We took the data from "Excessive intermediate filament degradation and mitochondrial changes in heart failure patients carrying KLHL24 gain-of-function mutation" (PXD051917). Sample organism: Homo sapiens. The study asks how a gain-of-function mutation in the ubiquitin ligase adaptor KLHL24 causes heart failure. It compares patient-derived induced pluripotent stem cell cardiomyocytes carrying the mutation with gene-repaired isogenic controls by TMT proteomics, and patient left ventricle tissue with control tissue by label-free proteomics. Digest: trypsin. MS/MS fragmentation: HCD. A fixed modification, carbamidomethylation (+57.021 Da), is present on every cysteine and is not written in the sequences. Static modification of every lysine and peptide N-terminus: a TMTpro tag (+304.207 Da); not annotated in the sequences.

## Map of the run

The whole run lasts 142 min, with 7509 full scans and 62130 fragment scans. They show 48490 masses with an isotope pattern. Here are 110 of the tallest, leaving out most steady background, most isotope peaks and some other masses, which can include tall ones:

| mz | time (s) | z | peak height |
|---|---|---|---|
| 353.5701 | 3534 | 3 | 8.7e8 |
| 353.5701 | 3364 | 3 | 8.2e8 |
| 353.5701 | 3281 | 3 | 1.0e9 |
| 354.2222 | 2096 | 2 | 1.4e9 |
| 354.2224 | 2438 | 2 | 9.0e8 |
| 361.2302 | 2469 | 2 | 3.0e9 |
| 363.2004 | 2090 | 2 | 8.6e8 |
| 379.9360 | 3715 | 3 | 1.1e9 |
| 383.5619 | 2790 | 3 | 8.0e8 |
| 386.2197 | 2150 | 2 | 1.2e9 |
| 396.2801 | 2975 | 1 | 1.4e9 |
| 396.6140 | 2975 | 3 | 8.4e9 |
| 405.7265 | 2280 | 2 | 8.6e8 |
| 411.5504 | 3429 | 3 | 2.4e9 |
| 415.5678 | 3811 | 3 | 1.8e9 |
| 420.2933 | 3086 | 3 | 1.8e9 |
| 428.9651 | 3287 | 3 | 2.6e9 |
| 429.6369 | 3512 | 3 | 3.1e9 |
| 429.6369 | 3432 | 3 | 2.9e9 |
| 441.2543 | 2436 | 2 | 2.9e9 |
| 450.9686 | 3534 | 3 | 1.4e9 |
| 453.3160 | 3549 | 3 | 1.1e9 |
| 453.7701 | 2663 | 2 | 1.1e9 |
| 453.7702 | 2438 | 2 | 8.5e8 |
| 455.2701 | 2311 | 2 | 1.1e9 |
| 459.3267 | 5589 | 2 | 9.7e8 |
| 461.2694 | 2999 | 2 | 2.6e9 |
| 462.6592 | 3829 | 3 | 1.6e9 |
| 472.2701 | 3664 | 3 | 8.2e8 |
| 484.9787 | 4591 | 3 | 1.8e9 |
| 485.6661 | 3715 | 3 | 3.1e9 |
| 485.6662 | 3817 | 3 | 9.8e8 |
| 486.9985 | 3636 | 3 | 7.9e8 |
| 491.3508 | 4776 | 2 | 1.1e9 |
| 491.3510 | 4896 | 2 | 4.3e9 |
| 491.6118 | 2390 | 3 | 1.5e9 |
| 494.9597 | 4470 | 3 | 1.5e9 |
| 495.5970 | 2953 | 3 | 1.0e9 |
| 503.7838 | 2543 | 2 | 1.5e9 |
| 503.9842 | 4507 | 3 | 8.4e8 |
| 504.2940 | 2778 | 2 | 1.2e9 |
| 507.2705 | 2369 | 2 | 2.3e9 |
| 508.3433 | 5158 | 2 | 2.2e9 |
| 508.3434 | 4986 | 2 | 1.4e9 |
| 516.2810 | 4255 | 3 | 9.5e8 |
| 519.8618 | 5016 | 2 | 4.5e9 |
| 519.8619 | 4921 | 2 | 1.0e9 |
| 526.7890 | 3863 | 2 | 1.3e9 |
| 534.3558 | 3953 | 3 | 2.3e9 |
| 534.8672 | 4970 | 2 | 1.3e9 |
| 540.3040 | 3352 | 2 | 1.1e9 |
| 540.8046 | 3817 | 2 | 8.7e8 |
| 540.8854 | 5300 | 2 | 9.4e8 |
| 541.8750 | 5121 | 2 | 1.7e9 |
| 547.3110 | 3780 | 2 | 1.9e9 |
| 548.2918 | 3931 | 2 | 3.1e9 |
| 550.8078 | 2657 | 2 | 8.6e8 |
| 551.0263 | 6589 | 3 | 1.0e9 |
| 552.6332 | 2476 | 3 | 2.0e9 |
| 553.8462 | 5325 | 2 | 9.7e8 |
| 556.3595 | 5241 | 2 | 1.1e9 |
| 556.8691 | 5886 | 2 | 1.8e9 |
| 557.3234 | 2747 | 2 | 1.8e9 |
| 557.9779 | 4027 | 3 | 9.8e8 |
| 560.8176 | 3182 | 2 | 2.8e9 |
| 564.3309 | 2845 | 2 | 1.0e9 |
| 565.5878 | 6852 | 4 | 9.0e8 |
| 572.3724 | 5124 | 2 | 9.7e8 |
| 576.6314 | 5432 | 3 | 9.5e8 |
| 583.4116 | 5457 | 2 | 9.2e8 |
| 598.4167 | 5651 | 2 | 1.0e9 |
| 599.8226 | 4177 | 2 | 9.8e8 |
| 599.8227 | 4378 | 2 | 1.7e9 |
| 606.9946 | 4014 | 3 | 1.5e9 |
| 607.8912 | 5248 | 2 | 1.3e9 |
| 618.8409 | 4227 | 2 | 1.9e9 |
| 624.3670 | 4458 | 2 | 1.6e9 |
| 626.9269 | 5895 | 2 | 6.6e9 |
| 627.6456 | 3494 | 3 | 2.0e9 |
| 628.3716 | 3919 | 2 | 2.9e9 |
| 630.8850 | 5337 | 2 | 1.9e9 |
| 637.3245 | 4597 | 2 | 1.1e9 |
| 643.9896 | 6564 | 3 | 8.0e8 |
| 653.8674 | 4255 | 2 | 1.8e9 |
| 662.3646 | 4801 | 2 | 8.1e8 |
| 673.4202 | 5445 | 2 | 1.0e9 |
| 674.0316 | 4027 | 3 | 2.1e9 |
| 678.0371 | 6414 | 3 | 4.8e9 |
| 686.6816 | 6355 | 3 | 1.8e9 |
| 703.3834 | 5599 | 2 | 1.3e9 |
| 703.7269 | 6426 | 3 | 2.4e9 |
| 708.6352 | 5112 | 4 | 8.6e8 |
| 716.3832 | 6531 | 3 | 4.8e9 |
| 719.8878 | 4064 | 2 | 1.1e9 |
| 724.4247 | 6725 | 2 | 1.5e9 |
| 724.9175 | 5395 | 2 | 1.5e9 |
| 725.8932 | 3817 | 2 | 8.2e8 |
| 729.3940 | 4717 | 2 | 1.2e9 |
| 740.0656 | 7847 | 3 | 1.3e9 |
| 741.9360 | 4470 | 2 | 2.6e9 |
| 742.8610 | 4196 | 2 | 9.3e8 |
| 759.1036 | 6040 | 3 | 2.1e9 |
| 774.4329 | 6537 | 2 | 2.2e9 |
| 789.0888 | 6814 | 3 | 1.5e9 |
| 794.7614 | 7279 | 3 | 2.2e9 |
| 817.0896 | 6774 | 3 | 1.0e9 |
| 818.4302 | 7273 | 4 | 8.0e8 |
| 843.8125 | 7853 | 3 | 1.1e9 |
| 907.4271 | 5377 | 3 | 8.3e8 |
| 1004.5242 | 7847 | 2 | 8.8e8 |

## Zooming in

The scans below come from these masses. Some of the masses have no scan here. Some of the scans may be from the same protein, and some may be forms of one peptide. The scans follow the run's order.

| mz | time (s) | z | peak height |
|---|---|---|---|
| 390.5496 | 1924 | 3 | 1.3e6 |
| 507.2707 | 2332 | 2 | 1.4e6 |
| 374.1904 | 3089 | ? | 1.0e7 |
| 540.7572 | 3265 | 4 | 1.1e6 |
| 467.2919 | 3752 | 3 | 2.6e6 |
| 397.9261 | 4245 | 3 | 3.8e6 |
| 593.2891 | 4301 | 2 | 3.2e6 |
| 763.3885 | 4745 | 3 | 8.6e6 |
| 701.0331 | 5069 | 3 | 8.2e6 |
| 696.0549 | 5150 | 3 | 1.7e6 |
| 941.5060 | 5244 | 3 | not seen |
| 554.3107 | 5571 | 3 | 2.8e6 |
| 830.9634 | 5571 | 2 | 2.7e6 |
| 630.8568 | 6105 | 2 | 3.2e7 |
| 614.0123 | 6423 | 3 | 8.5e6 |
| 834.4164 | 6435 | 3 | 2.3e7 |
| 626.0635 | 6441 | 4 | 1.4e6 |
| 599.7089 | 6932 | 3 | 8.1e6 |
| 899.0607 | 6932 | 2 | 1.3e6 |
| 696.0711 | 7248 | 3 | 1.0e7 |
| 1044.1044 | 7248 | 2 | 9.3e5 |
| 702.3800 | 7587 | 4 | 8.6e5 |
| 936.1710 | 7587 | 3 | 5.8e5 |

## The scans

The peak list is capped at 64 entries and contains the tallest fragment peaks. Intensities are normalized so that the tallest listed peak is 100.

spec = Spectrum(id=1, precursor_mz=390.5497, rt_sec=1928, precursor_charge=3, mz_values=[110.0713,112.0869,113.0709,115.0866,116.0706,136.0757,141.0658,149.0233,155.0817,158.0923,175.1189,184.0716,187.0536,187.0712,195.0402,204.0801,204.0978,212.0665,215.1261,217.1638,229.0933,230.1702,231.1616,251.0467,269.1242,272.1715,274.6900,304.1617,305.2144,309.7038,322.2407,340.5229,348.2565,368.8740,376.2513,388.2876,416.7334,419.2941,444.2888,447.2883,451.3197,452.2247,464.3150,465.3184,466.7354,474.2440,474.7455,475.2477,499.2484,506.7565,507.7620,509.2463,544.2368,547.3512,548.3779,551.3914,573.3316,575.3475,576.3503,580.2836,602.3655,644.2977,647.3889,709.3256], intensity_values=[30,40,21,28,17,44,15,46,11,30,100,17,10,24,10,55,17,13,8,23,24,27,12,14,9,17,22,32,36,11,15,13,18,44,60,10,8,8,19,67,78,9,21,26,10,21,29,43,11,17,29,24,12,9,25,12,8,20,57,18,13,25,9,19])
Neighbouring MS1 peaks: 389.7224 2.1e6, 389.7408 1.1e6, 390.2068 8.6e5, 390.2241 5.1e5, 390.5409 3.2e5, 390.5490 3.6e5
Plausible peptides:
1. REAGGGYR | almost certain
Marked peaks:
immonium R-NH3 112.0869
immonium Y 136.0757
y1-NH3 158.0923
y1 175.1189
b1++ 231.1616
whole tag 305.2144
b6++ 416.7334
y4 452.2247
y5 509.2463
b2-NH3 573.3316
y6 580.2836
y7 709.3256

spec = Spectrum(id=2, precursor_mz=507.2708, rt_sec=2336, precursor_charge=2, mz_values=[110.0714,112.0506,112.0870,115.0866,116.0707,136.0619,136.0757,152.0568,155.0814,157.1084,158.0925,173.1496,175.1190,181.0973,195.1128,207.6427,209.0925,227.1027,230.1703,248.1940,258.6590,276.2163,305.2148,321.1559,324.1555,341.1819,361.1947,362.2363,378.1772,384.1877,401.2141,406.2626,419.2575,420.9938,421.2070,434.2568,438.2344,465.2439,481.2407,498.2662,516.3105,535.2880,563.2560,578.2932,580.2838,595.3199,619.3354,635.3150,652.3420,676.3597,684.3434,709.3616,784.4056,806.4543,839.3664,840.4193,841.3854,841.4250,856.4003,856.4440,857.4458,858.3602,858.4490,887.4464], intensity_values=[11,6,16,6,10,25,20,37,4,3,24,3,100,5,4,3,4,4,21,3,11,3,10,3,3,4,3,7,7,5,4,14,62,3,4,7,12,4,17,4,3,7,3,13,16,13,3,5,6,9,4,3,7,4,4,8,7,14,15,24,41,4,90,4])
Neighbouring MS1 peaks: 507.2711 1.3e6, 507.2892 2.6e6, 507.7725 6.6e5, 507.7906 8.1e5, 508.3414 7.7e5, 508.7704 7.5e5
Plausible peptides:
1. EAGGGYR | highly likely
Marked peaks:
immonium R-NH3 112.0870
immonium Y 136.0757
y1-H2O 157.1084
y1-NH3 158.0925
y1 175.1190
whole tag 305.2148
y2-NH3 321.1559
y3-NH3 378.1772
a1 406.2626
b1 434.2568
p-H2O++ 498.2662
y6-NH3 563.2560
y6 580.2838
b4 619.3354
b5 676.3597

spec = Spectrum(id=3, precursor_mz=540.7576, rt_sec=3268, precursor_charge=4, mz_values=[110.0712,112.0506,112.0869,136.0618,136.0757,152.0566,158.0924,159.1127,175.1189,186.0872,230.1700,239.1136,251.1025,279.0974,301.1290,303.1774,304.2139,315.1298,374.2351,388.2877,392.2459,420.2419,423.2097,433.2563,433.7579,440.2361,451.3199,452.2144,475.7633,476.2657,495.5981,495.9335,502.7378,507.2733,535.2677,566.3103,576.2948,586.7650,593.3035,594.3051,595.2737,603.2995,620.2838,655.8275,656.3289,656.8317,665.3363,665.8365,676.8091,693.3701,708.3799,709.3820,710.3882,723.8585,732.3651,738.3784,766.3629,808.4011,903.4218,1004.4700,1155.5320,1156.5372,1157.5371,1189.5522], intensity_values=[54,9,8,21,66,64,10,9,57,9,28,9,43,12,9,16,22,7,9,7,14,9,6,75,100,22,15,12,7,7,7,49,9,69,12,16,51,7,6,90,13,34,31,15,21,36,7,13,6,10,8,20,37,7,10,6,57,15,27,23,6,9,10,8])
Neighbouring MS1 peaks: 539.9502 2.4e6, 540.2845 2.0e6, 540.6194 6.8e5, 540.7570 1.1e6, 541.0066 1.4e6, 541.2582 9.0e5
Plausible peptides:
1. SDSVDYGQTHYYHQR | almost certain
Marked peaks:
immonium H 110.0712
immonium R-NH3 112.0869
immonium Y 136.0757
y1-NH3 158.0924
y1 175.1189
internal-GQ 186.0872
internal-TH 239.1136
internal-DY-CO 251.1025
internal-DY 279.0974
internal-HY 301.1290
y2 303.1774
b1 392.2459
y3-NH3 423.2097
y3 440.2361
y6++ 452.2144
y7++ 502.7378
b2 507.2733
a3 566.3103
b3-H2O 576.2948
y9-NH3++ 586.7650
b3 594.3051
y9++ 595.2737
y4 603.2995
y10++ 676.8091
b4 693.3701
y5 766.3629
b5 808.4011
y6 903.4218
y7 1004.4700
b8 1156.5372
b8 13C 1157.5371
y9 1189.5522

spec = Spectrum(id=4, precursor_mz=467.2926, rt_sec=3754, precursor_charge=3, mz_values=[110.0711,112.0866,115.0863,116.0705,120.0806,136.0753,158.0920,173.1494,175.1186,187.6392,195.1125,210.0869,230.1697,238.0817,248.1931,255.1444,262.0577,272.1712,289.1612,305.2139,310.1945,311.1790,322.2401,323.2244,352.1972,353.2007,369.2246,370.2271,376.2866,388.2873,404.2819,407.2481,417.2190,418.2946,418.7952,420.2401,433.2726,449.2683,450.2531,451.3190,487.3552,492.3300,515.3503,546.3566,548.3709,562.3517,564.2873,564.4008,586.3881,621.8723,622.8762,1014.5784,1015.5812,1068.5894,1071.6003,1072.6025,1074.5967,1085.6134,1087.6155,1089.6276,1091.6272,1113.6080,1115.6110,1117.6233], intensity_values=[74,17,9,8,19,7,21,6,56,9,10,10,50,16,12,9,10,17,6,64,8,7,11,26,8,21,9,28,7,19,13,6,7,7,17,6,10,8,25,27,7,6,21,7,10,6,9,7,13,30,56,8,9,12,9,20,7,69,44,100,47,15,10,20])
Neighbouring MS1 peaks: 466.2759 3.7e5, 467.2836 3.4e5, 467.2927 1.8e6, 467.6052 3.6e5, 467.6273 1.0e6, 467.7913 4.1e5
Plausible peptides:
1. VKFQGGR | highly likely
Marked peaks:
immonium R-NH3 112.0866
immonium F 120.0806
y1-NH3 158.0920
y1 175.1186
y3 289.1612
whole tag 305.2139
a1 376.2866
b1 404.2819
y4 417.2190
b2++ 418.7952
b3++ 492.3300
y5 564.2873

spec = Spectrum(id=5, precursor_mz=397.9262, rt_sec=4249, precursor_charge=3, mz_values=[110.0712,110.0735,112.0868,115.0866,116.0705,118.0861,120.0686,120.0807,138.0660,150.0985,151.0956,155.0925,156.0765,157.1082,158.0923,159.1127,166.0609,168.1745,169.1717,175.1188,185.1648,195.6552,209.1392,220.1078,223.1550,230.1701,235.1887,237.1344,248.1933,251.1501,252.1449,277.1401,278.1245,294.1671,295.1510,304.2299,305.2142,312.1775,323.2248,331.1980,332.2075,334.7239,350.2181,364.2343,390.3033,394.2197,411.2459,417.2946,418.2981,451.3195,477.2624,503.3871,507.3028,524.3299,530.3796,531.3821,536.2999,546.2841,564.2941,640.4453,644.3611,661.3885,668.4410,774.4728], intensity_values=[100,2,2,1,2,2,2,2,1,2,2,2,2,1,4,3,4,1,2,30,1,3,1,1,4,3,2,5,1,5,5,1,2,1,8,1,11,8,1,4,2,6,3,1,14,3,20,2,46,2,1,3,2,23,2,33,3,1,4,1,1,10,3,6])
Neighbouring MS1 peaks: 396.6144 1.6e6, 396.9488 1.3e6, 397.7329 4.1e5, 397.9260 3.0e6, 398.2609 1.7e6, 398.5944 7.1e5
Plausible peptides:
1. IIHLVHR | almost certain
Marked peaks:
immonium H 110.0712
immonium R-NH3 112.0868
y1-H2O 157.1082
y1-NH3 158.0923
y1 175.1188
internal-VH-CO 209.1392
internal-IH-CO 223.1550
internal-VH 237.1344
internal-IH 251.1501
y2-H2O 294.1671
y2-NH3 295.1510
whole tag 305.2142
y2 312.1775
y5++ 331.1980
b3++ 334.7239
internal-HLV 350.2181
internal-IHL 364.2343
a1 390.3033
y3-NH3 394.2197
y3 411.2459
b1 418.2981
a2 503.3871
y4-NH3 507.3028
y4 524.3299
b2 531.3821
a3 640.4453
y5-NH3 644.3611
y5 661.3885
b3 668.4410
y6 774.4728

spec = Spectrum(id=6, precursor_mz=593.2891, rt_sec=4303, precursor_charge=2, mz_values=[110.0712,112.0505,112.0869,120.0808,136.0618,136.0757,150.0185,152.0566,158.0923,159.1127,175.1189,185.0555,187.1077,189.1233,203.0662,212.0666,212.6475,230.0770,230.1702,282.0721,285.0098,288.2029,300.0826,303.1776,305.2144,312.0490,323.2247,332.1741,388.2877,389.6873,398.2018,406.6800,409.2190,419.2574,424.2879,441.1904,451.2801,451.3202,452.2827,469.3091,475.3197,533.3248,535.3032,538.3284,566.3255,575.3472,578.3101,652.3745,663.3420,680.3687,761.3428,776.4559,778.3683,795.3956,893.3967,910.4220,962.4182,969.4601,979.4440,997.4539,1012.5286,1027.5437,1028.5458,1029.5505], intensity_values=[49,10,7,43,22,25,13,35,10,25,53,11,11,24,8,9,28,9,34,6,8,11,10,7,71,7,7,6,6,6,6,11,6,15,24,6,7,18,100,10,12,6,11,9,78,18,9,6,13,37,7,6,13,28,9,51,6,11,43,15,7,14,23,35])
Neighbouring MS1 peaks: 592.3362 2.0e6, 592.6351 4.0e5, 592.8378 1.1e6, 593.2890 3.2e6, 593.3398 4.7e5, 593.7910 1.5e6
Plausible peptides:
1. FNNDDSVA | highly likely
Marked peaks:
immonium F 120.0808
y2 189.1233
whole tag 305.2144
a1 424.2879
b1 452.2827
a2 538.3284
b2 566.3255
a3 652.3745
b3-NH3 663.3420
b3 680.3687
b4-NH3 778.3683
b4 795.3956
b5-NH3 893.3967
b5 910.4220
a6 969.4601
b6-H2O 979.4440
b6 997.4539

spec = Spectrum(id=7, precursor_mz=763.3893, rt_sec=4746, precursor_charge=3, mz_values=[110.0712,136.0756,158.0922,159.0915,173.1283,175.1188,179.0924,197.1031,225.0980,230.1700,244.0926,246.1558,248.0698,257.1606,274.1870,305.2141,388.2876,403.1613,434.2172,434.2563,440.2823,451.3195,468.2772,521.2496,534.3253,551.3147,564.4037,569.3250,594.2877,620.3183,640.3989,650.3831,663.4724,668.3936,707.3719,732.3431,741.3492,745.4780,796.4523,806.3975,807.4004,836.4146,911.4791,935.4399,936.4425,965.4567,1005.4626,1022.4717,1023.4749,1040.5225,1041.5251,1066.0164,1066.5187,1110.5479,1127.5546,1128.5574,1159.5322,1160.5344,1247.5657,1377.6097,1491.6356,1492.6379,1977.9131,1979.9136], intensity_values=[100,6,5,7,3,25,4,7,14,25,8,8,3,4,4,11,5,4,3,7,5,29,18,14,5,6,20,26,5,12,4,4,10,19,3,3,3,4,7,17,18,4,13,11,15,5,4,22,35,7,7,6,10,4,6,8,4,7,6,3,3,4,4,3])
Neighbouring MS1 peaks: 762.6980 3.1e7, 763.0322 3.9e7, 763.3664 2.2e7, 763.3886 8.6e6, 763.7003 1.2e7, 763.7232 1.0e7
Plausible peptides:
1. ECIEELCNKEEAR | highly likely
Marked peaks:
y1-NH3 158.0922
y1 175.1188
y2 246.1558
whole tag 305.2141
b1 434.2563
b2 594.2877
b3 707.3719
b4 836.4146
b5 965.4567
Apparently also in the isolation window: YTVQDESHSEWVSCVR (3+), giving y2 274.1870, y3 434.2172, y4 521.2496, b2 569.3250, y5 620.3183, b3 668.3936, b4 796.4523, y6 806.3975, b5 911.4791, y7 935.4399, y8 1022.4717, b6 1040.5225, b7 1127.5546, y9 1159.5322

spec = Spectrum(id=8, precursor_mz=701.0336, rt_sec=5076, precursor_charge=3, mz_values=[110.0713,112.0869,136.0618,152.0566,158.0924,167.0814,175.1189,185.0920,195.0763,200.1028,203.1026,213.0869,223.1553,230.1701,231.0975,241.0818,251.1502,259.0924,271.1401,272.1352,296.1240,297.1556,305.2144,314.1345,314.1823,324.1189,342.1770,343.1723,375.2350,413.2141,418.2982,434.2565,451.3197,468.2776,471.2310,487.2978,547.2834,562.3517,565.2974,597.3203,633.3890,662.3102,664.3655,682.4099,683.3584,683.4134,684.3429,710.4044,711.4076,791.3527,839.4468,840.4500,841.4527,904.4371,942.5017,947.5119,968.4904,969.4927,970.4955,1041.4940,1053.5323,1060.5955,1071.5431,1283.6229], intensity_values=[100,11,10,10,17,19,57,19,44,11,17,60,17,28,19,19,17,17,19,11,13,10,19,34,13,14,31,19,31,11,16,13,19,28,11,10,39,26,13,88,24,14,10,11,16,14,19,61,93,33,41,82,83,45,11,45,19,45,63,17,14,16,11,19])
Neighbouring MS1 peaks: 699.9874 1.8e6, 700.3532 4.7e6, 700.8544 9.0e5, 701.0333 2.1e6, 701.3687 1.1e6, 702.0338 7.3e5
Plausible peptides:
1. LSGAQADLHIEDGDSIR | almost certain
Marked peaks:
immonium H 110.0713
immonium R-NH3 112.0869
y1-NH3 158.0924
y1 175.1189
internal-AQA 271.1401
whole tag 305.2144
y3 375.2350
b1 418.2982
y5 547.2834
b3 562.3517
b4 633.3890
y6 662.3102
y7 791.3527
y8 904.4371
b7 947.5119
y9 1041.4940
b8 1060.5955

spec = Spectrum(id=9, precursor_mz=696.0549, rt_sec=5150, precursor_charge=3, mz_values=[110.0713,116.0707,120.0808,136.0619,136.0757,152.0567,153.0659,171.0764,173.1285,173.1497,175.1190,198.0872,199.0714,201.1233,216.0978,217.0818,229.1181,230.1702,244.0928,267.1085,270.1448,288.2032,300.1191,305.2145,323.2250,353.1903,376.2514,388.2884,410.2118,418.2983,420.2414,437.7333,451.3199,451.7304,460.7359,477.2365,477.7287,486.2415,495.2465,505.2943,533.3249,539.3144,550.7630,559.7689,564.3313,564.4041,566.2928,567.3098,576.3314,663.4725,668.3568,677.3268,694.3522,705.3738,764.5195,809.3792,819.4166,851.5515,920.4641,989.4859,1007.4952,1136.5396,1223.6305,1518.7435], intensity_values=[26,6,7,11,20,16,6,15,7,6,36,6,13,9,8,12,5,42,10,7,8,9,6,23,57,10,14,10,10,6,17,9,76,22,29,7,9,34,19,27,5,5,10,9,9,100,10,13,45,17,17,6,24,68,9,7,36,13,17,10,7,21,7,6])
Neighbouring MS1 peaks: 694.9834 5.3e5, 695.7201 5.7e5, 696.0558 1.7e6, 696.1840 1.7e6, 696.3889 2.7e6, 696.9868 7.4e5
Plausible peptides:
1. AEAENTSEVSTVLK | almost certain
Marked peaks:
internal-TV-CO 173.1285
internal-NT-H2O 198.0872
internal-SE-H2O 199.0714
internal-TV 201.1233
internal-NT 216.0978
internal-SE 217.0818
internal-EV 229.1181
internal-EN 244.0928
whole tag 305.2145
b1 376.2514
y1 451.3199
b2 505.2943
y2 564.4041
b3 576.3314
y3 663.4725
b4 705.3738
y4 764.5195
b5 819.4166
y5 851.5515
b6 920.4641
b7-H2O 989.4859
b7 1007.4952
b8 1136.5396

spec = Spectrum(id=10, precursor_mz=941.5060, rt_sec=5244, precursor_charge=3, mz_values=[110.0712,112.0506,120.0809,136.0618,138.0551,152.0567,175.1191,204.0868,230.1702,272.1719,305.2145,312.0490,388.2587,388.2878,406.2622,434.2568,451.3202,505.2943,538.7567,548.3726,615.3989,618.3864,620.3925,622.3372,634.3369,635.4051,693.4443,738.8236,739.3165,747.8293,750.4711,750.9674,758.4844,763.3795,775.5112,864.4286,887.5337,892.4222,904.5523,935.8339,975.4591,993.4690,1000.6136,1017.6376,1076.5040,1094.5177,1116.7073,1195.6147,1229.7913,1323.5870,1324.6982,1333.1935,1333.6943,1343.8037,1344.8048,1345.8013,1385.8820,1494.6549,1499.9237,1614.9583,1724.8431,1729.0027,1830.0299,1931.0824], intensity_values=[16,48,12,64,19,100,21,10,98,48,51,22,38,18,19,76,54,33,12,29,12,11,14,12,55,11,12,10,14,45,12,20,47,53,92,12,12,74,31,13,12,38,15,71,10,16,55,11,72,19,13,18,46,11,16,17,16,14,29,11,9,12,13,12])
Plausible peptides:
1. EAEEETTNDNGVLVLEPARK | almost certain
Marked peaks:
whole tag 305.2145
y4++ 388.2587
a1 406.2622
b1 434.2568
y1 451.3202
b2 505.2943
y8++ 615.3989
b3 634.3369
y10++ 693.4443
y11++ 750.4711
y11++ 13C 750.9674
y4-NH3 758.4844
b4 763.3795
y4 775.5112
a5 864.4286
y5-NH3 887.5337
b5 892.4222
y5 904.5523
p-NH3+++ 935.8339
b6-H2O 975.4591
b6 993.4690
y6-NH3 1000.6136
y6 1017.6376
b7-H2O 1076.5040
b7 1094.5177
y7 1116.7073
y8 1229.7913
b9 1323.5870
y10 1385.8820
b11 1494.6549
y11 1499.9237
y12 1614.9583
y13 1729.0027
y14 1830.0299
y15 1931.0824

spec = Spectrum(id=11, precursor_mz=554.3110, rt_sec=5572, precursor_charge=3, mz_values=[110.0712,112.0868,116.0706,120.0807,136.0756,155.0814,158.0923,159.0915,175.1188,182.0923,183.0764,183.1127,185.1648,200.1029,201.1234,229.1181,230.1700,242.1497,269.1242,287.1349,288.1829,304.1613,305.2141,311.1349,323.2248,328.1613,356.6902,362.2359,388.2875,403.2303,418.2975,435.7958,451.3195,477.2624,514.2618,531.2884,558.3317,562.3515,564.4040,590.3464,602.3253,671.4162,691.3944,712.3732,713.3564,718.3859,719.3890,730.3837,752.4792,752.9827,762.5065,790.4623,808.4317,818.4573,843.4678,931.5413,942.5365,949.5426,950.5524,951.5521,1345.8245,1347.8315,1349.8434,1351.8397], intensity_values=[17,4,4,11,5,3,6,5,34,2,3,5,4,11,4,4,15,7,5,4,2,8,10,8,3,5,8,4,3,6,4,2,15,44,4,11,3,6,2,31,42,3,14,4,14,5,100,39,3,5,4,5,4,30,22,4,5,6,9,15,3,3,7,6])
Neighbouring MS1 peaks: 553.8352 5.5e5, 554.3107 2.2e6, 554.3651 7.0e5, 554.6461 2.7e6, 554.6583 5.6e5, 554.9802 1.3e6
Plausible peptides:
1. GDLEVLQAQVER | almost certain
Marked peaks:
immonium R-NH3 112.0868
y1-NH3 158.0923
y1 175.1188
internal-QA 200.1029
internal-DL-CO 201.1234
internal-DL 229.1181
internal-LQ 242.1497
y2-NH3 287.1349
y2 304.1613
whole tag 305.2141
internal-QAQ 328.1613
y6-H2O++ 356.6902
b1 362.2359
y3 403.2303
b2 477.2624
y4-NH3 514.2618
y4 531.2884
a3 562.3515
b3 590.3464
y5 602.3253
a4 691.3944
y6-H2O 712.3732
y6-NH3 713.3564
b4 719.3890
y6 730.3837
a5 790.4623
b5 818.4573
y7 843.4678
b6 931.5413
y8 942.5365

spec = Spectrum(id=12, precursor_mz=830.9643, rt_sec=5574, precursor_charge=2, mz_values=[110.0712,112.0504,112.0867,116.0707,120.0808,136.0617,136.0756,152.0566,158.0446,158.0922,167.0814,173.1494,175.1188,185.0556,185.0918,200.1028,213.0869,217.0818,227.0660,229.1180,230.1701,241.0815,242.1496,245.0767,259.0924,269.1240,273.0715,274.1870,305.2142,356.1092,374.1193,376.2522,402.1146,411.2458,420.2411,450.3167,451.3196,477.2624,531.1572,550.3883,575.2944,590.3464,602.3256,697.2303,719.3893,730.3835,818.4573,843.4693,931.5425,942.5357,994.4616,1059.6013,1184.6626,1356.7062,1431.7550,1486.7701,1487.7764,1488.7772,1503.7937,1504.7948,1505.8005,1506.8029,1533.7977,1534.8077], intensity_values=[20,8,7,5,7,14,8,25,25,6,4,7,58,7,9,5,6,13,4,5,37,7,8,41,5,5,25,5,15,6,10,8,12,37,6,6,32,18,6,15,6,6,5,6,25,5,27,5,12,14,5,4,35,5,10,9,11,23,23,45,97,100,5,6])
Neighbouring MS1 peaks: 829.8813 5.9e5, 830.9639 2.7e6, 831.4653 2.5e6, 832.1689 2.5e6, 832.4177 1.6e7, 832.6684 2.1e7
The same neutral mass as scan 11, at another charge and at about the same time. The peaks in common include that scan's b4, b5, b6, y1, y5, y6, y7 and y8.
Plausible peptides:
1. GDLEVLQAQVER | almost certain
Marked peaks:
immonium R-NH3 112.0867
y1-NH3 158.0922
y1 175.1188
whole tag 305.2142
b2 477.2624
b3 590.3464
y5 602.3256
b4 719.3893
y6 730.3835
b5 818.4573
y7 843.4693
b6 931.5425
y8 942.5357
b7 1059.6013
y10 1184.6626

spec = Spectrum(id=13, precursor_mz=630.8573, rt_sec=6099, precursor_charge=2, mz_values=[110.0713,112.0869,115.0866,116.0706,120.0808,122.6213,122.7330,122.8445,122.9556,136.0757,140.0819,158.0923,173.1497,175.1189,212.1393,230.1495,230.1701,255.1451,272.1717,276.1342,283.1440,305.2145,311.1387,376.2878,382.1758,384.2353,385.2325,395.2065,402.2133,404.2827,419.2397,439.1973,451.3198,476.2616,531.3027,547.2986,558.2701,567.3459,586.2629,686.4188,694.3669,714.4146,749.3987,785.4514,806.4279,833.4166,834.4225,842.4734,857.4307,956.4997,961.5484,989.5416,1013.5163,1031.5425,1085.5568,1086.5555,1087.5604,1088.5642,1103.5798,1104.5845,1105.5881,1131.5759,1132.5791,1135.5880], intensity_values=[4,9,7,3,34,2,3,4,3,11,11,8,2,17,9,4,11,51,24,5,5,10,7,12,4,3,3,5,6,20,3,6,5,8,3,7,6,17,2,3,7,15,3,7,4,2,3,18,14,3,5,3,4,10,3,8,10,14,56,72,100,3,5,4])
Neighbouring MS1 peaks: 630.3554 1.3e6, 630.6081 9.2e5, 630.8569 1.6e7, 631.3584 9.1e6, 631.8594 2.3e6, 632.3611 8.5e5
Plausible peptides:
1. VYFAGFPR | almost certain
Marked peaks:
immonium R-NH3 112.0869
immonium F 120.0808
immonium Y 136.0757
y1-NH3 158.0923
y1 175.1189
y2-NH3 255.1451
y2 272.1717
internal-FAG 276.1342
whole tag 305.2145
a1 376.2878
internal-YFA 382.1758
y3-NH3 402.2133
b1 404.2827
y3 419.2397
internal-YFAG 439.1973
y4 476.2616
y5 547.2986
b2 567.3459
a3 686.4188
y6 694.3669
b3 714.4146
b4 785.4514
b5 842.4734
y7 857.4307
a6 961.5484
b6 989.5416

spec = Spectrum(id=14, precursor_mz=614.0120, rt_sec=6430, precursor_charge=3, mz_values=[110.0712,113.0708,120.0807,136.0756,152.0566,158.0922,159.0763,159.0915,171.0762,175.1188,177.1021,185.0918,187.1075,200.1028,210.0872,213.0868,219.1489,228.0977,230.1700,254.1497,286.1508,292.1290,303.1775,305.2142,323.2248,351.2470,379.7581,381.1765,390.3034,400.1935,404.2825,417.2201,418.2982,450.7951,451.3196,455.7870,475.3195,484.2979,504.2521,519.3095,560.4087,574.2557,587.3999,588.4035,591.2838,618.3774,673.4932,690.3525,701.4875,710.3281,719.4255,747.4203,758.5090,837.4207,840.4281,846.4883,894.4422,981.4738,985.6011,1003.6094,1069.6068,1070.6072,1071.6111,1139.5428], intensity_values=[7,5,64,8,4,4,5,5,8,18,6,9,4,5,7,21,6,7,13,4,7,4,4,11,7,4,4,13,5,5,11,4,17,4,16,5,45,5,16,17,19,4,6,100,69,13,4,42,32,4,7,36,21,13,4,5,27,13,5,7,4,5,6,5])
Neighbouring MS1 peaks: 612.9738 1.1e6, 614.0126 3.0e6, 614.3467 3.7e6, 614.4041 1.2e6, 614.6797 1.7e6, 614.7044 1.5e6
Plausible peptides:
1. LGLLGTSGFVSSNQR | almost certain
Marked peaks:
immonium F 120.0807
y1-NH3 158.0922
internal-GT 159.0763
y1 175.1188
internal-VS 187.1075
y2-NH3 286.1508
internal-SGF 292.1290
y2 303.1775
whole tag 305.2142
a1 390.3034
y3-NH3 400.1935
y3 417.2201
b1 418.2982
b2 475.3195
y4 504.2521
a3 560.4087
y5-NH3 574.2557
b3 588.4035
y5 591.2838
a4 673.4932
y6 690.3525
b4 701.4875
b5 758.5090
y7 837.4207
y8 894.4422
y9 981.4738
b8-H2O 985.6011
b8 1003.6094
y11 1139.5428

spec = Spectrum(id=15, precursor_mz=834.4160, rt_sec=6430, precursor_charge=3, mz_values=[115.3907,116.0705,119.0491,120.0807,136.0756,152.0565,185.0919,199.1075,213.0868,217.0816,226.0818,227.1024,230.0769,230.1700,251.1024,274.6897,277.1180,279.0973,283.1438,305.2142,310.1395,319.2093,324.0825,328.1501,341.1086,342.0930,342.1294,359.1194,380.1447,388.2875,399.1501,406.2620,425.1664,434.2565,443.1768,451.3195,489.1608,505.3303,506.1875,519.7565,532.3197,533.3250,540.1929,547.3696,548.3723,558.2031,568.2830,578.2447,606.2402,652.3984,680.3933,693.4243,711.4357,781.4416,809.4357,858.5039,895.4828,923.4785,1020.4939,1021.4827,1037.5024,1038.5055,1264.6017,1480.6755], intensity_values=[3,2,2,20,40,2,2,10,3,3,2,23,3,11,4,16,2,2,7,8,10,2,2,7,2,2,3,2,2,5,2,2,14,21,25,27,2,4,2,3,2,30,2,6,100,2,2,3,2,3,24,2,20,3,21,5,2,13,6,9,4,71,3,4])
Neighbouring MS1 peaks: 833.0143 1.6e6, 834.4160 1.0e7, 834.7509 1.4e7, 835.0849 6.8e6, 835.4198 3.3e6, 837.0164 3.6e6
Plausible peptides:
1. EVFENDPETDYFYPK | almost certain
Marked peaks:
immonium F 120.0807
immonium Y 136.0756
internal-DP-CO 185.0919
internal-PE-CO 199.1075
internal-DP 213.0868
internal-TD 217.0816
internal-PE 227.1024
internal-ND 230.0769
internal-DY-CO 251.1024
y2++ 274.6897
internal-FE 277.1180
internal-DY 279.0973
whole tag 305.2142
internal-PET-H2O 310.1395
internal-PET 328.1501
internal-END-H2O 341.1086
internal-DPE 342.1294
internal-END 359.1194
internal-TDY 380.1447
a1 406.2620
b1 434.2565
internal-DPET 443.1768
y1 451.3195
a2 505.3303
internal-FEND 506.1875
b2 533.3250
y2 548.3723
internal-PETDY 606.2402
a3 652.3984
b3 680.3933
y3-H2O 693.4243
y3 711.4357
a4 781.4416
b4 809.4357
y4 858.5039
a5 895.4828
b5 923.4785
b6-H2O 1020.4939
b6-NH3 1021.4827
b6 1038.5055
b8 1264.6017
b10 1480.6755

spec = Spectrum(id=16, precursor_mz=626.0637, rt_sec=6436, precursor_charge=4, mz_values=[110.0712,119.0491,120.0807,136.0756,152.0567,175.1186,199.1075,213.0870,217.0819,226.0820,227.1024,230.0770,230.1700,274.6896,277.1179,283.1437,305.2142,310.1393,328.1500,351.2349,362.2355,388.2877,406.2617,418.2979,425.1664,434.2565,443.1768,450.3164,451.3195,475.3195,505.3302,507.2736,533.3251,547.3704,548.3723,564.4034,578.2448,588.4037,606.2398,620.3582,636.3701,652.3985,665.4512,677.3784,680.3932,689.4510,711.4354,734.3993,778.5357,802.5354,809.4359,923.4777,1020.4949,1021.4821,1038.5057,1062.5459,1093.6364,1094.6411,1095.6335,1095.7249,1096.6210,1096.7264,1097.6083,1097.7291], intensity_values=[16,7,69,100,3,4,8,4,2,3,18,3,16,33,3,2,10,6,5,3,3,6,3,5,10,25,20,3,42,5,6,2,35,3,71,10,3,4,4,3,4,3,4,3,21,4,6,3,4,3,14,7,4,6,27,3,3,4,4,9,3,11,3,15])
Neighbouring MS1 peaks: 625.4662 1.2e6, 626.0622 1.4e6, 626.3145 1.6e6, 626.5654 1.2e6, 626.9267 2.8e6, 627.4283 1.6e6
Same neutral mass as scan 15, at another charge and at about the same time. Recurring here: that scan's b3, b4, b5, b6, y1, y2, y2++ and y3.
Plausible peptides:
1. EVFENDPETDYFYPK | almost certain
Marked peaks:
immonium F 120.0807
immonium Y 136.0756
internal-PE-CO 199.1075
internal-DP 213.0870
internal-TD 217.0819
internal-PE 227.1024
internal-ND 230.0770
y2++ 274.6896
internal-FE 277.1179
whole tag 305.2142
internal-PET-H2O 310.1393
internal-PET 328.1500
a1 406.2617
b1 434.2565
internal-DPET 443.1768
y1 451.3195
a2 505.3302
b2 533.3251
y2 548.3723
internal-PETDY 606.2398
a3 652.3985
b3 680.3932
y3 711.4354
b4 809.4359
b5 923.4777
b6-H2O 1020.4949
b6-NH3 1021.4821
b6 1038.5057

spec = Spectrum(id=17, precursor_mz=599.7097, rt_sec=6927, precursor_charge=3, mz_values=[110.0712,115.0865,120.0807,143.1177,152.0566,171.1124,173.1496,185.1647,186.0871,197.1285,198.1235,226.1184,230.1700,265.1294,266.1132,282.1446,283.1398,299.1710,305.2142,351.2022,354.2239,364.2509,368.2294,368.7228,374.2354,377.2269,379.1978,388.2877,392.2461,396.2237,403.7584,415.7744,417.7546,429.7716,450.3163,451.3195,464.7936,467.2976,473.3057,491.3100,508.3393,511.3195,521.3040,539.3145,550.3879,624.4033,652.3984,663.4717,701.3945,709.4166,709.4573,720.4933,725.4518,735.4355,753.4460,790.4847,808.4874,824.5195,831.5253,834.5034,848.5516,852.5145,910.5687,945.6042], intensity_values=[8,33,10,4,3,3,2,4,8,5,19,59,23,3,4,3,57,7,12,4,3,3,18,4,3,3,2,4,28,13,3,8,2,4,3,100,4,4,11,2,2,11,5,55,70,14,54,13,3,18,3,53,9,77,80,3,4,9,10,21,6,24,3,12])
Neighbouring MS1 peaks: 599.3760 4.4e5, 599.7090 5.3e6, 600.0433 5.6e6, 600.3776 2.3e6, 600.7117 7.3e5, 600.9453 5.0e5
Plausible peptides:
1. SFLTVPQGLVK | almost certain
Marked peaks:
immonium F 120.0807
internal-GL-CO 143.1177
internal-GL 171.1124
internal-QG 186.0871
internal-VP 197.1285
internal-PQ-CO 198.1235
internal-PQ 226.1184
internal-PQG 283.1398
internal-QGL 299.1710
whole tag 305.2142
a1 364.2509
b1 392.2461
internal-PQGL 396.2237
y1 451.3195
y6-NH3++ 464.7936
y6++ 473.3057
a2 511.3195
b2-H2O 521.3040
b2 539.3145
y2 550.3879
a3 624.4033
b3 652.3984
y3 663.4717
y4 720.4933
a4 725.4518
b4-H2O 735.4355
b4 753.4460
a5 824.5195
y5-NH3 831.5253
b5-H2O 834.5034
y5 848.5516
b5 852.5145
y6 945.6042

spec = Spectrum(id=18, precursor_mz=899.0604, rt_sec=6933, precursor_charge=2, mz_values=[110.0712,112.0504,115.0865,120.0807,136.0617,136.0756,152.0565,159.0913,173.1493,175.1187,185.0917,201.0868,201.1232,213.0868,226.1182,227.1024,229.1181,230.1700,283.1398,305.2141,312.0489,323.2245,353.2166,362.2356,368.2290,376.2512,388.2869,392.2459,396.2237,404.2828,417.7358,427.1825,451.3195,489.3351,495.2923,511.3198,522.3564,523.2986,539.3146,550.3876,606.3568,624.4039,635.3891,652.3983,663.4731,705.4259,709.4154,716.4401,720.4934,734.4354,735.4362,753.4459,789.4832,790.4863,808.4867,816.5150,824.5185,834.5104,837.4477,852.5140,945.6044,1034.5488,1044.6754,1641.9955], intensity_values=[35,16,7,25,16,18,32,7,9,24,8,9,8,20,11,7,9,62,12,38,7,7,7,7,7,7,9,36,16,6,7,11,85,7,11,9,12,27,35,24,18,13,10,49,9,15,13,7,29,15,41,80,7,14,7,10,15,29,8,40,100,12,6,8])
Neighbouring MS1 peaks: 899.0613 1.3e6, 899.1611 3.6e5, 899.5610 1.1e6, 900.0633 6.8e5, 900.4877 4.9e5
Same neutral mass as scan 17, in a different charge state and at about the same time. The peaks in common include that scan's b3, b4, b5, y1, y2, y3, y4 and y6.
Plausible peptides:
1. SFLTVPQGLVK | almost certain
Marked peaks:
immonium F 120.0807
internal-TV 201.1232
internal-PQ 226.1182
internal-PQG 283.1398
whole tag 305.2141
b1 392.2459
internal-PQGL 396.2237
y1 451.3195
internal-PQGLV 495.2923
a2 511.3198
b2 539.3146
y2 550.3876
a3 624.4039
b3 652.3983
y3 663.4731
y4 720.4934
b4-H2O 735.4362
b4 753.4459
a5 824.5185
b5-H2O 834.5104
b5 852.5140
y6 945.6044
y7 1044.6754

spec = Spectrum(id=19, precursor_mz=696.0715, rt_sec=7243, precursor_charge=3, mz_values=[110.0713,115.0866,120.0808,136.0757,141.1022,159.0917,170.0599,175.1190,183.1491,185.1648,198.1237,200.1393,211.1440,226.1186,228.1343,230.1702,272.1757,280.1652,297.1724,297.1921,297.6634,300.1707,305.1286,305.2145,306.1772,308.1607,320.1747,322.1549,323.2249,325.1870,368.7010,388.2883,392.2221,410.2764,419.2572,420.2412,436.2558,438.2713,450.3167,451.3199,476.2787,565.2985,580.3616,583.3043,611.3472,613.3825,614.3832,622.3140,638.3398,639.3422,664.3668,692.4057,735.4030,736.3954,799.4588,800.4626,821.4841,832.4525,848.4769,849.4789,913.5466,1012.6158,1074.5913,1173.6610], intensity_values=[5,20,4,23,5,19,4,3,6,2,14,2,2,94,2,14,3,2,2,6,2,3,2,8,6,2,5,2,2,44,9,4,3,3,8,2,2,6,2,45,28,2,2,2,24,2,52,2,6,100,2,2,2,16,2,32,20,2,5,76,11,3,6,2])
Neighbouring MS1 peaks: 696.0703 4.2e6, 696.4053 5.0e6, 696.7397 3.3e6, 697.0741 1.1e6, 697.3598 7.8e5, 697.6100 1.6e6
Plausible peptides:
1. NGYPIPQVIWYK | almost certain
Marked peaks:
immonium Y 136.0757
immonium W 159.0917
internal-PI-CO 183.1491
internal-PQ-CO 198.1237
internal-QV-CO 200.1393
internal-PI 211.1440
internal-PQ 226.1186
internal-QV 228.1343
internal-IW-CO 272.1757
internal-IW 300.1707
whole tag 305.2145
internal-PQV 325.1870
y3-NH3++ 392.2221
b1 419.2572
internal-PIPQ 436.2558
internal-IPQV 438.2713
y1 451.3199
b2 476.2787
a3 611.3472
y2 614.3832
b3-NH3 622.3140
b3 639.3422
b4 736.3954
y3 800.4626
a5 821.4841
b5-NH3 832.4525
b5 849.4789
y4 913.5466
y5 1012.6158
b7 1074.5913
b8 1173.6610

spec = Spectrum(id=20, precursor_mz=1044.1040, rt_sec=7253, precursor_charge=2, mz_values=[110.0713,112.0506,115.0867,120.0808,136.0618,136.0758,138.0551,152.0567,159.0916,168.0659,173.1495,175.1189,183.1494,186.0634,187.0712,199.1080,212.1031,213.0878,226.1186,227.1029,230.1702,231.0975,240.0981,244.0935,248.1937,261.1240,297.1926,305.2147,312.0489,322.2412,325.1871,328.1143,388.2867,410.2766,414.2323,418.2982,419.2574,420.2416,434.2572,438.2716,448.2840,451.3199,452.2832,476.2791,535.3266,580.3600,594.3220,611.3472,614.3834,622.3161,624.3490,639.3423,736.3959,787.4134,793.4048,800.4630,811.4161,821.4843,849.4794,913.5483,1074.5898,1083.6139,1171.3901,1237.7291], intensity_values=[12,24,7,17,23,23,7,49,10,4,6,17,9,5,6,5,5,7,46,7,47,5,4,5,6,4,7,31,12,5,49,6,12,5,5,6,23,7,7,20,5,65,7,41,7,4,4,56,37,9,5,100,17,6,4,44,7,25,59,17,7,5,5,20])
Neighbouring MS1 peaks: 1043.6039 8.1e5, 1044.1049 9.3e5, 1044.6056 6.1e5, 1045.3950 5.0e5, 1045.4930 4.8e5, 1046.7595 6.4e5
Plausible peptides:
1. NGYPIPQVIWYK selected as M+1 | almost certain
Marked peaks:
immonium Y 136.0758
immonium W 159.0916
internal-PQ 226.1186
internal-YP 261.1240
whole tag 305.2147
internal-PQV 325.1871
b1 419.2574
internal-IPQV 438.2716
a2 448.2840
y1 451.3199
b2 476.2791
internal-PIPQV 535.3266
a3 611.3472
y2 614.3834
b3-NH3 622.3161
internal-PQVIW 624.3490
b3 639.3423
b4 736.3959
internal-PQVIWY 787.4134
y3 800.4630
a5 821.4843
b5 849.4794
y4 913.5483
b7 1074.5898
y7 1237.7291

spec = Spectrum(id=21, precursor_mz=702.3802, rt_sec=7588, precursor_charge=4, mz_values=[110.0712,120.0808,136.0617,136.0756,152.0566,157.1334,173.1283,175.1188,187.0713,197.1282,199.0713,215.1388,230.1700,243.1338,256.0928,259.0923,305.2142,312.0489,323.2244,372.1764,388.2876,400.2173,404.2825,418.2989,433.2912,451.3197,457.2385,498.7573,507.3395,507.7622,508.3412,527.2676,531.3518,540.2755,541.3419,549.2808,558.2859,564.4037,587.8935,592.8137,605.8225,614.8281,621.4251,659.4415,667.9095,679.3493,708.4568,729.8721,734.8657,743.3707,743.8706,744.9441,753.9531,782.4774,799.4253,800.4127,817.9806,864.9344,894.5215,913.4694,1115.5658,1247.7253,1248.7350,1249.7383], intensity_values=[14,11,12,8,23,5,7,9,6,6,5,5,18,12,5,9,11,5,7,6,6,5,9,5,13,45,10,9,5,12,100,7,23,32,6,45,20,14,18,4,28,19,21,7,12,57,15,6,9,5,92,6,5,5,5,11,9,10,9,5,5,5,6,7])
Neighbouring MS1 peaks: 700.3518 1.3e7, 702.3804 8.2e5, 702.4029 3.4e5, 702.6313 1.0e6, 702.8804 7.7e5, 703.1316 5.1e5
Plausible peptides:
1. VHEENTTIEELEALGESLGK | almost certain
Marked peaks:
immonium H 110.0712
internal-GE 187.0713
internal-TI-H2O 197.1282
internal-TI 215.1388
internal-IE 243.1338
internal-EE 259.0923
whole tag 305.2142
internal-IEE 372.1764
b4++ 400.2173
b1 404.2825
y1 451.3197
b5++ 457.2385
b6-H2O++ 498.7573
b6++ 507.7622
y2 508.3412
b2 541.3419
b7-H2O++ 549.2808
b7++ 558.2859
b8-H2O++ 605.8225
b8++ 614.8281
y3 621.4251
b9++ 679.3493
y4 708.4568
b10-H2O++ 734.8657
b10++ 743.8706
b4 799.4253
b11++ 800.4127
b12++ 864.9344
y6 894.5215
b5 913.4694
b7 1115.5658

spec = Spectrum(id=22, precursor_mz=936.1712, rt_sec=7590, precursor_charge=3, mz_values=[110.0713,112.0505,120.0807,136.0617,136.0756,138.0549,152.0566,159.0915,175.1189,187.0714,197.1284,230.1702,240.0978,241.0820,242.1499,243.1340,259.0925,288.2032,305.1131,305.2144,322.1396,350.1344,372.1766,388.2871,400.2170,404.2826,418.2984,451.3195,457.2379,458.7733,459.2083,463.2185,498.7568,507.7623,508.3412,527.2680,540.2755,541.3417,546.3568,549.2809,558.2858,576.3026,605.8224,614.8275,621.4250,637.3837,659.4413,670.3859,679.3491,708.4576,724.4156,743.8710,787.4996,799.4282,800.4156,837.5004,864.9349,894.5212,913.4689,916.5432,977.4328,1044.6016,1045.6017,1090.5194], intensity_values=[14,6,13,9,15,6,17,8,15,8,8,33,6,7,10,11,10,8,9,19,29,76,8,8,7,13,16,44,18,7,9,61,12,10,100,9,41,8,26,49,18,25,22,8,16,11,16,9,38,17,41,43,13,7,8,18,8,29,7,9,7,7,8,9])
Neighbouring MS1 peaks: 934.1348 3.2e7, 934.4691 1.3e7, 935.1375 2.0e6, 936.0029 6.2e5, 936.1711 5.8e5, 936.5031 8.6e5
Same neutral mass as scan 21, at another charge and at about the same time. Recurring here: that scan's b10++, b11++, b12++, y1, y2, y3, y4 and y6.
Plausible peptides:
1. VHEENTTIEELEALGESLGK | almost certain
Marked peaks:
immonium H 110.0713
internal-GE 187.0714
internal-EE-H2O 241.0820
internal-ALG 242.1499
internal-IE 243.1340
internal-EE 259.0925
whole tag 305.2144
internal-IEE 372.1766
b4++ 400.2170
b1 404.2826
y1 451.3195
b5++ 457.2379
b6-H2O++ 498.7568
b6++ 507.7623
y2 508.3412
b2 541.3417
b7-H2O++ 549.2809
b7++ 558.2858
b8-H2O++ 605.8224
b8++ 614.8275
y3 621.4250
b3 670.3859
b9++ 679.3491
y4 708.4576
b10++ 743.8710
b4 799.4282
b11++ 800.4156
y5 837.5004
b12++ 864.9349
y6 894.5212
b5 913.4689

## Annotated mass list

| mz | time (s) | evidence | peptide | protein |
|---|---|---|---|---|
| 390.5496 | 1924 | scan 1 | REAGGGYR | MCAM |
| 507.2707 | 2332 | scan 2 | EAGGGYR | MCAM |
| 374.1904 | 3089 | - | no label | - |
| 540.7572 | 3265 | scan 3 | SDSVDYGQTHYYHQR | SAMD4A |
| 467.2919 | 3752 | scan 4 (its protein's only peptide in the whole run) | VKFQGGR | LSM7 (rests on one peptide) |
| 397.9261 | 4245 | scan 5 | IIHLVHR | MVD |
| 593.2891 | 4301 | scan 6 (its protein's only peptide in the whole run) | FNNDDSVA | ATP6V0A2 (rests on one peptide) |
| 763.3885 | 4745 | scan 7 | ECIEELCNKEEAR | PROS1 |
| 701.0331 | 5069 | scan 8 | LSGAQADLHIEDGDSIR | ETHE1 |
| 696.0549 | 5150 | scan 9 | AEAENTSEVSTVLK | PKN1 |
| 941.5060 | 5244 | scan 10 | EAEEETTNDNGVLVLEPARK | MCAM |
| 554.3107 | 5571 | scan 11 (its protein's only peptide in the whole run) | GDLEVLQAQVER | TRPM4 (rests on one peptide) |
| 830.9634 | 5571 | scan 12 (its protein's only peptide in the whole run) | GDLEVLQAQVER | TRPM4 (rests on one peptide) |
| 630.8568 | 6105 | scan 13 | VYFAGFPR | PROS1 |
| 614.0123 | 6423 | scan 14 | LGLLGTSGFVSSNQR | SAMD4A |
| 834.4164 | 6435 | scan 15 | EVFENDPETDYFYPK | PROS1 |
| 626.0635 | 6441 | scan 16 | EVFENDPETDYFYPK | PROS1 |
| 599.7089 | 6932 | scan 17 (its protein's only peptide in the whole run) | SFLTVPQGLVK | GLMN (rests on one peptide) |
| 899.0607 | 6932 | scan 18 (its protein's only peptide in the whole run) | SFLTVPQGLVK | GLMN (rests on one peptide) |
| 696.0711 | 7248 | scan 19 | NGYPIPQVIWYK | MCAM |
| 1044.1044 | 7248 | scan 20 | NGYPIPQVIWYK selected as M+1 | MCAM |
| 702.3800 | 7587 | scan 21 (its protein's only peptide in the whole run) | VHEENTTIEELEALGESLGK | PRPF18 (rests on one peptide) |
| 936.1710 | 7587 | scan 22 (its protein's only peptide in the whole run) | VHEENTTIEELEALGESLGK | PRPF18 (rests on one peptide) |

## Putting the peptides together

- Scans 1, 2, 10, 19 and 20: 4 peptides of Cell surface glycoprotein MUC18 (MCAM, P43121). These scans cover residues 165-176, 293-312 and 399-406 of its 646 residues.
- Scans 3 and 14: 2 peptides of Protein Smaug homolog 1 (SAMD4A, Q9UPU9). These scans cover residues 166-180 and 611-625 of its 718 residues.
- Scans 7, 13, 15 and 16: 3 peptides of Vitamin K-dependent protein S (PROS1, P07225). These scans cover residues 57-84 and 425-432 of its 676 residues.